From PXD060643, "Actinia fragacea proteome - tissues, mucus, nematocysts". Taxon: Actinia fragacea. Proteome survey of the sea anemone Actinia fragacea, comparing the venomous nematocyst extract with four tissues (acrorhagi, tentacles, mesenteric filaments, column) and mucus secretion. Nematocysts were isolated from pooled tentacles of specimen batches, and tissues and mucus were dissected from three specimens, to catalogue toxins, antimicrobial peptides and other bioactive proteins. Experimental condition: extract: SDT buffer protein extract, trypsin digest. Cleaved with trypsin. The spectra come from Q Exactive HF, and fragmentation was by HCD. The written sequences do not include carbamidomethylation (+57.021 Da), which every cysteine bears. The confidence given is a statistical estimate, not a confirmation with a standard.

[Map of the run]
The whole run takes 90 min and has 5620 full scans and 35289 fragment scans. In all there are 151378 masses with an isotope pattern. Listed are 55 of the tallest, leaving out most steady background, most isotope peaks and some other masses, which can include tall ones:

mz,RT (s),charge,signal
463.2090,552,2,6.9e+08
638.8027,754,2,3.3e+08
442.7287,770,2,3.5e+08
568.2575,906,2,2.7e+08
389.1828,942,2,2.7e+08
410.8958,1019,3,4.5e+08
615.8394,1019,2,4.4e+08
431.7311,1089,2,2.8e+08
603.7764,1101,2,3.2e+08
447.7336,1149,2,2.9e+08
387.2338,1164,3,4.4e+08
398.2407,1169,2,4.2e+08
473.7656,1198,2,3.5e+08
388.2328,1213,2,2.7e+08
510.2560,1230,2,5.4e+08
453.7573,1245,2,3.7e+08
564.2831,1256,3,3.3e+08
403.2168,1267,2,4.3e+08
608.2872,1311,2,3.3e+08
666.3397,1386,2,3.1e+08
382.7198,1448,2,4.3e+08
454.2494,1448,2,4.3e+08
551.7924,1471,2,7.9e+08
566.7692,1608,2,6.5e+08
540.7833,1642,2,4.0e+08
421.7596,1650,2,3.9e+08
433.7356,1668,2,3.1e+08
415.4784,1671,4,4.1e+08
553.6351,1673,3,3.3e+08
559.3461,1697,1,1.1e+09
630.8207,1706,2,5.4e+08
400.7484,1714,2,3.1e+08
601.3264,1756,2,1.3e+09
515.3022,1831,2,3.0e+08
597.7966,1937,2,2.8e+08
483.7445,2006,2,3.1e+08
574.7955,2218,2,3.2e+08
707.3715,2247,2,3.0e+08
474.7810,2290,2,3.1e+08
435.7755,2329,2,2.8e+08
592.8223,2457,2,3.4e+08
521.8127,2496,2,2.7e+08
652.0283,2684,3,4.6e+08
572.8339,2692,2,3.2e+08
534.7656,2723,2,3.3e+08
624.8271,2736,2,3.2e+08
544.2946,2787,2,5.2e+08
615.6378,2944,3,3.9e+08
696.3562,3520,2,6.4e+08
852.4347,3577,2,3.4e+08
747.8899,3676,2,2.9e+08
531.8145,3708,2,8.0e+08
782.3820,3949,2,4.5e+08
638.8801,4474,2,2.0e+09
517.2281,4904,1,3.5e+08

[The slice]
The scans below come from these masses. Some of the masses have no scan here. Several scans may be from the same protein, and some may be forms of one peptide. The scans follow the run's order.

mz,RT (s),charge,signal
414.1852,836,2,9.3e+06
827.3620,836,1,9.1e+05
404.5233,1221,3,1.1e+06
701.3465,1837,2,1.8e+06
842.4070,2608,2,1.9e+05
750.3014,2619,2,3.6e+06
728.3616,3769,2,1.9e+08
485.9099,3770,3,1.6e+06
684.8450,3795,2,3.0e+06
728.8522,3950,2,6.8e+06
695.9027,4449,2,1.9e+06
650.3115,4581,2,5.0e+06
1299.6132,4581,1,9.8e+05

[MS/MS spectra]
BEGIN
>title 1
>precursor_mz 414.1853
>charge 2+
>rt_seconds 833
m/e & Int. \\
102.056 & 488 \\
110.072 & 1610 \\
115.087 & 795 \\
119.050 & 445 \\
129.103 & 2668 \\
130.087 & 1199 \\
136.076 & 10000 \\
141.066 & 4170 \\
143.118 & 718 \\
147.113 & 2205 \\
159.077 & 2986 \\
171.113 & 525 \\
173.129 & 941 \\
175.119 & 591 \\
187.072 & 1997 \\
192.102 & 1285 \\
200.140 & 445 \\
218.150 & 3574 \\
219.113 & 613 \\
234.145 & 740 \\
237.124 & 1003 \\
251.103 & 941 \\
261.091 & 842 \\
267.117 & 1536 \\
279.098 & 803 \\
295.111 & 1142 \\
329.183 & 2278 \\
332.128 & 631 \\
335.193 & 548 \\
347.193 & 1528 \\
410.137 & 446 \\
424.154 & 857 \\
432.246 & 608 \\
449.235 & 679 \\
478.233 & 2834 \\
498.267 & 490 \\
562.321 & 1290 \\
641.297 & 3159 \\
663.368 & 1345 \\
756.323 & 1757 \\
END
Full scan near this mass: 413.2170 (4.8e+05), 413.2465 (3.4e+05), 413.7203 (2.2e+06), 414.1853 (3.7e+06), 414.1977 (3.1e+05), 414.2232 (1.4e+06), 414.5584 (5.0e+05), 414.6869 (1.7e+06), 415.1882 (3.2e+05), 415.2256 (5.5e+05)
Potential peptides:
#1 ADYMEAK (very high)
Source protein: ZP domain-containing protein-like (LOC116301744, A0A6P8IIX3, Actinia tenebrosa)
Explained peaks: 102.056: imm(E); 129.103: y1-H2O; 130.087: y1-NH3; 136.076: imm(Y); 147.113: y1; 159.077: a2; 187.072: b2; 200.140: y2-H2O; 218.150: y2; 251.103: internal-DY-CO; 261.091: internal-ME; 267.117: internal-YM-CO; 279.098: internal-DY; 295.111: internal-YM; 329.183: y3-H2O; 332.128: b3-H2O; 347.193: y3; 410.137: internal-DYM; 424.154: internal-YME; 478.233: y4; 641.297: y5; 756.323: y6

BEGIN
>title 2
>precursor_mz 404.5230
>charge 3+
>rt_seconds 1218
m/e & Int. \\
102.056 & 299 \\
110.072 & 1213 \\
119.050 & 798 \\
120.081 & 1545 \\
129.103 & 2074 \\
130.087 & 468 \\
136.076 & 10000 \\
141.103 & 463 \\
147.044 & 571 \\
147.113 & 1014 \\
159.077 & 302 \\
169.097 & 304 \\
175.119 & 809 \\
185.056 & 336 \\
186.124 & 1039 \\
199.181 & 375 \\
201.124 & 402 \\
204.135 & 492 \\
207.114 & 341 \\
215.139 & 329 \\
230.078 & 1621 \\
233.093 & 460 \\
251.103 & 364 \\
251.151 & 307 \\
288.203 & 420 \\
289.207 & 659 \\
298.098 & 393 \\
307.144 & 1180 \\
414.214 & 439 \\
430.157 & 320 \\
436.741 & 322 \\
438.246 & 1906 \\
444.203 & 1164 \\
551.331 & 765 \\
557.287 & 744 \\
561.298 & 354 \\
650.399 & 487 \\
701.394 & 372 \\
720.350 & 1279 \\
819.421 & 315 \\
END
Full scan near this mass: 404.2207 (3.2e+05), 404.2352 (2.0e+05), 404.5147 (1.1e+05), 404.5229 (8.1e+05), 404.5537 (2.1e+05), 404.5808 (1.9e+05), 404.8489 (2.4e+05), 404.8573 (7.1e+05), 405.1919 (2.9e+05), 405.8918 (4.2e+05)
Potential peptides:
#1 YDNVYLHCK (very high)
Source protein: ZP domain-containing protein-like (LOC116301744, A0A6P8IIX3, Actinia tenebrosa)
Explained peaks: 110.072: imm(H); 129.103: y1-H2O; 130.087: y1-NH3; 136.076: imm(Y); 147.113: y1; 230.078: internal-DN; 251.103: a2; 251.151: internal-LH; 298.098: internal-HC; 307.144: y2; 414.214: internal-YLH; 444.203: y3; 557.287: y4; 720.350: y5; 819.421: y6

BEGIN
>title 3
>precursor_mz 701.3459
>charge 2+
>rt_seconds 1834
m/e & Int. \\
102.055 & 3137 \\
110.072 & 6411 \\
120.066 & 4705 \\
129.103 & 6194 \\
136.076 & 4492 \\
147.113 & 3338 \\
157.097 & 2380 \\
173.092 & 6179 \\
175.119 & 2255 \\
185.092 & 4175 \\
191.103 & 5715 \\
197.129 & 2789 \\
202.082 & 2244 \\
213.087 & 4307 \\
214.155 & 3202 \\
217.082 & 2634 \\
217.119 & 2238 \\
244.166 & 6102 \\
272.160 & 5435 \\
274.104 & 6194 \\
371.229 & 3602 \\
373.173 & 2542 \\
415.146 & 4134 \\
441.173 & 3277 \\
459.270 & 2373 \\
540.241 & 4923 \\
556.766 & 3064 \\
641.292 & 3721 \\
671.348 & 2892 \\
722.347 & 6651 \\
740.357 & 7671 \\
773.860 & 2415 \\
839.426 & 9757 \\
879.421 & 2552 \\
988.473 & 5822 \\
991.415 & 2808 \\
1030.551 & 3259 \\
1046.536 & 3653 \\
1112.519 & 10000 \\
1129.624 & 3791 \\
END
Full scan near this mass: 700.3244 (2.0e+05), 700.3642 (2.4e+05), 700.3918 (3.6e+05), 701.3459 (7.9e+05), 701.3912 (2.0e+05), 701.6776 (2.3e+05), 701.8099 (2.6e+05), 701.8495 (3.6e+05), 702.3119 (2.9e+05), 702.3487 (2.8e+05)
Potential peptides:
#1 TGNLHLKDESCK (low)
Source protein: ZP domain-containing protein-like (LOC116301744, A0A6P8IIX3, Actinia tenebrosa), if the peptide is right
Explained peaks: 102.055: imm(E); 110.072: imm(H); 129.103: y1-H2O; 147.113: y1; 556.766: y9-NH3 2+; 879.421: y7; 1112.519: y9-NH3

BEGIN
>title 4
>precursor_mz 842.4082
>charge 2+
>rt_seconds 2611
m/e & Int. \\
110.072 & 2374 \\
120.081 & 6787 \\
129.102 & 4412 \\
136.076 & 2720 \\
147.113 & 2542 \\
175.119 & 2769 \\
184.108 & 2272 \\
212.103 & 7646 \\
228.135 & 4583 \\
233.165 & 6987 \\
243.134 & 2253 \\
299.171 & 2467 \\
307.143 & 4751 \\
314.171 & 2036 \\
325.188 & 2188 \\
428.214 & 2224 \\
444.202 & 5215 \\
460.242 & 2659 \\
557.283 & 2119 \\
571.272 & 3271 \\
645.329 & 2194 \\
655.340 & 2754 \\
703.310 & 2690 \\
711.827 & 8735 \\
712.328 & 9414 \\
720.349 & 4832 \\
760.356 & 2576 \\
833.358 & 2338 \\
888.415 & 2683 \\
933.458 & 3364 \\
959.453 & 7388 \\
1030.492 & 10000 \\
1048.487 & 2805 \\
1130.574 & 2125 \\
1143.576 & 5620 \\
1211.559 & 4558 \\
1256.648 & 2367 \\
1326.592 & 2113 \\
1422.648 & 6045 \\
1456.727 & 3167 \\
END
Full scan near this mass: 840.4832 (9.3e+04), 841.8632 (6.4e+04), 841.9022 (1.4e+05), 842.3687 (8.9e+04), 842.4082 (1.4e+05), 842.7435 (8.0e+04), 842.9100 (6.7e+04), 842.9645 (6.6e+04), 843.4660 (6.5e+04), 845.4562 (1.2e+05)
Potential peptides:
#1 FLPNYDNVYLHCK at M+1 (very high)
Source protein: ZP domain-containing protein-like (LOC116301744, A0A6P8IIX3, Actinia tenebrosa)
Explained peaks: 110.072: imm(H); 120.081: imm(F); 129.102: y1-H2O; 136.076: imm(Y); 147.113: y1; 184.108: internal-PN-CO; 212.103: internal-PN; 233.165: a2; 307.143: y2; 325.188: internal-LPN; 444.202: y3; 557.283: y4; 711.827: y11 2+; 712.328: y11 2+ isotope; 720.349: y5; 933.458: y7; 1048.487: y8; 1211.559: y9; 1422.648: y11

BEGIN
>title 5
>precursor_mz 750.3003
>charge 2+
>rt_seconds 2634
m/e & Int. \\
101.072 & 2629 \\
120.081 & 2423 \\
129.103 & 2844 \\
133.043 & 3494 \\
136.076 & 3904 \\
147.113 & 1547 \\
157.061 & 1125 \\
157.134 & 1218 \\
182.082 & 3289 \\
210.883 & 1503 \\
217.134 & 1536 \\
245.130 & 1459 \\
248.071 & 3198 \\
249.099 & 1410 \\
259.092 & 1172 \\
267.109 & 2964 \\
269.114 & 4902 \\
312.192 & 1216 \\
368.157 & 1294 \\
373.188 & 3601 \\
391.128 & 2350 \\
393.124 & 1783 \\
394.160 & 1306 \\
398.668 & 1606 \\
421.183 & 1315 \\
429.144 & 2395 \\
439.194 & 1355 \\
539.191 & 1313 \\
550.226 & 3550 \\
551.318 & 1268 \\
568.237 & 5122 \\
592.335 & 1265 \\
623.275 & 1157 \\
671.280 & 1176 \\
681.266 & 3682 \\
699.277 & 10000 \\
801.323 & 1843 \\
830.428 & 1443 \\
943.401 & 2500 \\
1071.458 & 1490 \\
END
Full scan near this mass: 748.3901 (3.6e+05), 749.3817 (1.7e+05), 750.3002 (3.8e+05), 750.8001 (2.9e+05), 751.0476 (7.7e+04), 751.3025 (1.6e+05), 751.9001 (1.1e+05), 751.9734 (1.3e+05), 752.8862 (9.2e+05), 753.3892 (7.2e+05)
Potential peptides:
#1 EHTAEMPFQCSY (very high)
Source protein: ZP domain-containing protein-like (LOC116301744, A0A6P8IIX3, Actinia tenebrosa)
Explained peaks: 101.072: imm(Q); 120.081: imm(F); 133.043: imm(C(cam)); 136.076: imm(Y); 182.082: y1; 217.134: internal-PF-CO; 245.130: internal-PF; 248.071: internal-CS; 249.099: b2-H2O; 267.109: b2; 269.114: y2; 368.157: b3; 373.188: internal-PFQ; 398.668: b7 2+; 421.183: b4-H2O; 429.144: y3; 439.194: b4; 539.191: y4-H2O; 550.226: b5-H2O; 568.237: b5; 671.280: a6; 681.266: b6-H2O; 699.277: b6; 801.323: y6; 943.401: b8; 1071.458: b9

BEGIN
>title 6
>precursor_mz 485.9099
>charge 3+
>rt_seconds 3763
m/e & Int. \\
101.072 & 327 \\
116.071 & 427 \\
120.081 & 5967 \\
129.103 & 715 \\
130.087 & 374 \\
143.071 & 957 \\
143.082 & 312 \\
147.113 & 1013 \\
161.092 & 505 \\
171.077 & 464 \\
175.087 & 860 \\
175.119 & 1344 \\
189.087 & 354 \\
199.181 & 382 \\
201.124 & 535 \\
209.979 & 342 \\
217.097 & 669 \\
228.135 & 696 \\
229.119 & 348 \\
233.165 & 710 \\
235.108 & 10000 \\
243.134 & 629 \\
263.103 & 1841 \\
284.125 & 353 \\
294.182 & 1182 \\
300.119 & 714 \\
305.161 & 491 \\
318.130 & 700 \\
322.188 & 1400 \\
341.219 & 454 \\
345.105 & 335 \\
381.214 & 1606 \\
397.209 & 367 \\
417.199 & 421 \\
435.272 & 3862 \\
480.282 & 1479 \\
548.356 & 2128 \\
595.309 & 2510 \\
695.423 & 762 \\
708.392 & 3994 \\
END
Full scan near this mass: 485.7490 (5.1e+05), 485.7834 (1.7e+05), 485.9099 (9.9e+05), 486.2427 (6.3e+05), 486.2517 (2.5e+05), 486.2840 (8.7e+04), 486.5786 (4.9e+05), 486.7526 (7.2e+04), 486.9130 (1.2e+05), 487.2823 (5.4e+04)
Potential peptides:
#1 STEVNDDFIIFR (very high)
Source protein: ZP domain-containing protein-like (LOC116301744, A0A6P8IIX3, Actinia tenebrosa)
Explained peaks: 120.081: imm(F); 161.092: a2; 171.077: b2-H2O; 175.119: y1; 189.087: b2; 300.119: b3-H2O; 305.161: y2-NH3; 318.130: b3; 322.188: y2; 345.105: internal-NDD; 417.199: b4; 435.272: y3; 548.356: y4; 695.423: y5

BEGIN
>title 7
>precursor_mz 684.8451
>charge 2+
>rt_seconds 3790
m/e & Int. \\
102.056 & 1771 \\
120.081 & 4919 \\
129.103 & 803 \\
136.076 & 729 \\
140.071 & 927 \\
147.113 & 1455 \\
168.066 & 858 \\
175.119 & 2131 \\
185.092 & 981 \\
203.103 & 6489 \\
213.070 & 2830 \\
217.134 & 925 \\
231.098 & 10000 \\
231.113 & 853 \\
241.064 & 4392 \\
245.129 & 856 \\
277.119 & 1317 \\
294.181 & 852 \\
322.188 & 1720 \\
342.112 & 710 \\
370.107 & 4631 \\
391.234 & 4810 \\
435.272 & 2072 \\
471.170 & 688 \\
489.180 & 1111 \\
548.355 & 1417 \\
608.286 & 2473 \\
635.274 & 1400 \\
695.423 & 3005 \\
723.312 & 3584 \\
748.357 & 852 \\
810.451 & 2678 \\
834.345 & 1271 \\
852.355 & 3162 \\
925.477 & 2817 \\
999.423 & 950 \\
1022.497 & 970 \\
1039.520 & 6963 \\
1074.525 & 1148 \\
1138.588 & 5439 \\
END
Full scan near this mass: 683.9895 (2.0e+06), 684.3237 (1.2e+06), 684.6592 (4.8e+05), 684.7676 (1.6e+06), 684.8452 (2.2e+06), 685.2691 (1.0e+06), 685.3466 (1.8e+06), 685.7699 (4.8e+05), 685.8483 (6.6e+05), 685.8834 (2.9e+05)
Against scan 6, this peptide measures about 87.03 Da lighter. Recurring here: that scan's y1, y2, y3, y4 and y5. Shifted by that mass: scan 6's b3 to 231.098 (b2 here).
Potential peptides:
#1 TEVNDDFIIFR (very high)
Source protein: ZP domain-containing protein-like (LOC116301744, A0A6P8IIX3, Actinia tenebrosa)
Explained peaks: 102.056: imm(E); 120.081: imm(F); 175.119: y1; 203.103: a2; 231.098: b2; 322.188: y2; 435.272: y3; 548.355: y4; 695.423: y5; 810.451: y6; 925.477: y7; 1022.497: y8-NH3; 1039.520: y8; 1138.588: y9

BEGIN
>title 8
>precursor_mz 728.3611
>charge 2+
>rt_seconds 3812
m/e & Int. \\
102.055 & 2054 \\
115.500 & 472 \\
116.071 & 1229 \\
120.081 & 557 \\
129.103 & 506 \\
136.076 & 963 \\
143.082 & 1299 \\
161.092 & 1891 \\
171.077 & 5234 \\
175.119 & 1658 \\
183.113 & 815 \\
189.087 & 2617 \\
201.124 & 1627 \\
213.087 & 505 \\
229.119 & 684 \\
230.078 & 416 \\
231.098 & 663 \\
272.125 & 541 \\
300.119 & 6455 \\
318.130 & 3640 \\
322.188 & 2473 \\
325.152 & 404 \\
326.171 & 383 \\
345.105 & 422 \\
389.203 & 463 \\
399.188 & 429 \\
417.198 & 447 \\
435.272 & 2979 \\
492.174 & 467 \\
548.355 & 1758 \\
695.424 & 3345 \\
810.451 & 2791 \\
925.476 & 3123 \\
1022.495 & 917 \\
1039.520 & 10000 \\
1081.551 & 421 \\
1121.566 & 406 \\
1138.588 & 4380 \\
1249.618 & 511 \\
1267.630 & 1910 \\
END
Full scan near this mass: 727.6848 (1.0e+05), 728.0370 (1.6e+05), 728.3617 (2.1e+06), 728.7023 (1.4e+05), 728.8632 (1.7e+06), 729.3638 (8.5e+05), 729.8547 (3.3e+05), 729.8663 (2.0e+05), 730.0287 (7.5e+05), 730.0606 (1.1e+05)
Same neutral mass as scan 6, at another charge. The peaks in common include scan 6's b2, b3, b4, y1, y2, y3, y4 and y5.
Potential peptides:
#1 STEVNDDFIIFR (very high)
Source protein: ZP domain-containing protein-like (LOC116301744, A0A6P8IIX3, Actinia tenebrosa)
Explained peaks: 102.055: imm(E); 120.081: imm(F); 161.092: a2; 171.077: b2-H2O; 175.119: y1; 189.087: b2; 201.124: internal-EV-CO; 213.087: internal-TE-H2O; 229.119: internal-EV; 230.078: internal-ND; 231.098: internal-TE; 300.119: b3-H2O; 318.130: b3; 322.188: y2; 345.105: internal-NDD; 389.203: a4; 399.188: b4-H2O; 417.198: b4; 435.272: y3; 492.174: internal-NDDF; 548.355: y4; 695.424: y5; 810.451: y6; 925.476: y7; 1022.495: y8-NH3; 1039.520: y8; 1121.566: y9-NH3; 1138.588: y9; 1249.618: y10-H2O; 1267.630: y10

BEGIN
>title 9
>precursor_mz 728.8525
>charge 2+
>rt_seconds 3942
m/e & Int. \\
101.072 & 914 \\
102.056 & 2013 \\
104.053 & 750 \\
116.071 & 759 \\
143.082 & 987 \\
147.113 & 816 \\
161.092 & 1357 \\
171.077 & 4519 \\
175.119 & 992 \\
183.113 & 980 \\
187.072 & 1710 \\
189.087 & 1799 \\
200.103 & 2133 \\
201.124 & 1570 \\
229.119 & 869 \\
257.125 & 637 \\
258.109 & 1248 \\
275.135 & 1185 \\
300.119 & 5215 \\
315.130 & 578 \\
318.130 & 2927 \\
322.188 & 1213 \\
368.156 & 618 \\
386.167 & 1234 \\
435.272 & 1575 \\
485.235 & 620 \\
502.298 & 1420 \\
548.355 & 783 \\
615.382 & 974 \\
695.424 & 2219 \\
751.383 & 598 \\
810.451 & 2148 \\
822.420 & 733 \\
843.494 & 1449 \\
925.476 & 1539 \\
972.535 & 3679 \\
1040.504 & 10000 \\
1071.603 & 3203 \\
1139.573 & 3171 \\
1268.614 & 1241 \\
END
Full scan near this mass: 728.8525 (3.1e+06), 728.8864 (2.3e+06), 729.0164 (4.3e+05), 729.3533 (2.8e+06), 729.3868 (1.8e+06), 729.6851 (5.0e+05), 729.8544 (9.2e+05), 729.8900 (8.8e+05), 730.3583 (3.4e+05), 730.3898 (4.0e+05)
Relative to scan 6, the neutral mass is about 0.98 Da heavier. Recurring here: that scan's b2, b3, y1, y2, y3, y4 and y5.
Potential peptides:
#1 STEVN(deam)DDFIIFR (very high)
Source protein: ZP domain-containing protein-like (LOC116301744, A0A6P8IIX3, Actinia tenebrosa)
Explained peaks: 102.056: imm(E); 161.092: a2; 171.077: b2-H2O; 175.119: y1; 189.087: b2; 201.124: internal-EV-CO; 229.119: internal-EV; 300.119: b3-H2O; 318.130: b3; 322.188: y2; 435.272: y3; 548.355: y4; 695.424: y5; 810.451: y6; 925.476: y7; 1040.504: y8; 1139.573: y9; 1268.614: y10

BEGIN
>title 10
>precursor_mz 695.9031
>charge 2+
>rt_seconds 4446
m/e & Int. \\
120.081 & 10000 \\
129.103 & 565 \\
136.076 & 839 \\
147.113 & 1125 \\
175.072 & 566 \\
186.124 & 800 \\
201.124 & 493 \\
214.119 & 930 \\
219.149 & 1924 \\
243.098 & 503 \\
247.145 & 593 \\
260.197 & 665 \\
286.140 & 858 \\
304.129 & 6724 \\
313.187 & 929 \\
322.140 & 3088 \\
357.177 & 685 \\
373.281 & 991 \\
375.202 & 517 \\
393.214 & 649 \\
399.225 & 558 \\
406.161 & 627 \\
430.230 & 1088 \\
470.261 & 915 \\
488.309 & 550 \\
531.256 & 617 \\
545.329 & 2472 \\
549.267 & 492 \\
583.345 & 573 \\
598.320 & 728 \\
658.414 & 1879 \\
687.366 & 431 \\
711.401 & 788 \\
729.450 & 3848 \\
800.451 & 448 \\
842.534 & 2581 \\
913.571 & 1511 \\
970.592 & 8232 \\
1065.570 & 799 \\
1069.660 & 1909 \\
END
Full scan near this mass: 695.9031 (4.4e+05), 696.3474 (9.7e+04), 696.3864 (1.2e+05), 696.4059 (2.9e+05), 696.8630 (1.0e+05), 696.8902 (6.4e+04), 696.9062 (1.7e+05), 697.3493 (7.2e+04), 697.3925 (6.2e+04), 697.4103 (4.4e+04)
Potential peptides:
#1 SSFVGAIAIGDLIK (very high)
Source protein: T-complex protein 1 subunit beta (LOC116289398, A0A6P8HHW9, Actinia tenebrosa)
Explained peaks: 120.081: imm(F); 129.103: y1-H2O; 147.113: y1; 175.072: b2; 219.149: internal-FV-CO; 247.145: internal-FV; 260.197: y2; 286.140: internal-IGD; 304.129: b3-H2O; 313.187: internal-GAIA; 322.140: b3; 357.177: internal-AIGD; 373.281: y3; 375.202: internal-FVGA; 399.225: internal-IGDL; 488.309: y4; 531.256: b6-H2O; 545.329: y5; 549.267: b6; 658.414: y6; 729.450: y7; 842.534: y8; 913.571: y9; 970.592: y10; 1069.660: y11

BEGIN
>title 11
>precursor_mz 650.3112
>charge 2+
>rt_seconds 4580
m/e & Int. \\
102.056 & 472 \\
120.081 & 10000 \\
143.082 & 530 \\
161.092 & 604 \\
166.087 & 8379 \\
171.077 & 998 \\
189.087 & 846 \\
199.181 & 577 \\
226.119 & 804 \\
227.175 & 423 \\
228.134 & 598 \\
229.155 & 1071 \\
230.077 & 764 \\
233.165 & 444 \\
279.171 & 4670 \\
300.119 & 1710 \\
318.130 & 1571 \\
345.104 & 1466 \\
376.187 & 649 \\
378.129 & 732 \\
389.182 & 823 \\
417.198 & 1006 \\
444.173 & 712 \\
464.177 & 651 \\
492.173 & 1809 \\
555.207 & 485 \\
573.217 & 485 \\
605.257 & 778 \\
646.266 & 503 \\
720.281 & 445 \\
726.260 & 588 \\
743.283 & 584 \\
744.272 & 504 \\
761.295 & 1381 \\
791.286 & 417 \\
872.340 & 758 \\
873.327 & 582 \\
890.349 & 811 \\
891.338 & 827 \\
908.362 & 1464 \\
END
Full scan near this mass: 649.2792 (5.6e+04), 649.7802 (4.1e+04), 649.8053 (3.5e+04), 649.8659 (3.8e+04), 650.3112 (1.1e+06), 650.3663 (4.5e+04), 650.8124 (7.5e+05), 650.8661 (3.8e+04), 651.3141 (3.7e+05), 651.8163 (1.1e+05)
Against scan 8, the neutral mass is about 156.10 Da lighter. The peaks in common include that scan's b2, b3 and b4. Shifted by that mass: scan 8's y2 to 166.087 (y1 here), y3 to 279.171 (y2 here).
Potential peptides:
#1 STEVNDDFIIF (very high)
Source protein: ZP domain-containing protein-like (LOC116301744, A0A6P8IIX3, Actinia tenebrosa)
Explained peaks: 102.056: imm(E); 120.081: imm(F); 161.092: a2; 166.087: y1; 171.077: b2-H2O; 189.087: b2; 199.181: internal-II-CO; 227.175: internal-II; 230.077: internal-ND; 279.171: y2; 300.119: b3-H2O; 318.130: b3; 345.104: internal-NDD; 376.187: internal-DFI; 378.129: internal-DDF; 417.198: b4; 444.173: internal-VNDD; 492.173: internal-NDDF; 646.266: b6; 743.283: b7-H2O; 744.272: b7-NH3; 761.295: b7; 890.349: b8-H2O; 891.338: b8-NH3; 908.362: b8

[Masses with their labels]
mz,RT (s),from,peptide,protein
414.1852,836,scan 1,ADYMEAK,ZP domain-containing protein-like (A0A6P8IIX3)
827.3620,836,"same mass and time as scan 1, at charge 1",ADYMEAK,ZP domain-containing protein-like (A0A6P8IIX3)
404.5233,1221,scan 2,YDNVYLHCK,ZP domain-containing protein-like (A0A6P8IIX3)
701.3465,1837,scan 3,TGNLHLKDESCK (uncertain),"ZP domain-containing protein-like (A0A6P8IIX3), if the peptide is right"
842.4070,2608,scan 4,FLPNYDNVYLHCK at M+1,ZP domain-containing protein-like (A0A6P8IIX3)
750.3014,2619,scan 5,EHTAEMPFQCSY,ZP domain-containing protein-like (A0A6P8IIX3)
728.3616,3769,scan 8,STEVNDDFIIFR,ZP domain-containing protein-like (A0A6P8IIX3)
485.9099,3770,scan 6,STEVNDDFIIFR,ZP domain-containing protein-like (A0A6P8IIX3)
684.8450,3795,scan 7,TEVNDDFIIFR,ZP domain-containing protein-like (A0A6P8IIX3)
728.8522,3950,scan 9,STEVN(deam)DDFIIFR,ZP domain-containing protein-like (A0A6P8IIX3)
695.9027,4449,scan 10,SSFVGAIAIGDLIK,T-complex protein 1 subunit beta (A0A6P8HHW9)
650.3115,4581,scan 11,STEVNDDFIIF,ZP domain-containing protein-like (A0A6P8IIX3)
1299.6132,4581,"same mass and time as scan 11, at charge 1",STEVNDDFIIF,ZP domain-containing protein-like (A0A6P8IIX3)

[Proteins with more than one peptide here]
- Scans 1, 2, 4, 5, 6, 7, 8, 9 and 11: 7 peptides of ZP domain-containing protein-like (LOC116301744, A0A6P8IIX3, Actinia tenebrosa). These scans cover residues 47-53, 76-87, 128-139 and 259-271 of its 379 residues. Scan 3 may belong here too.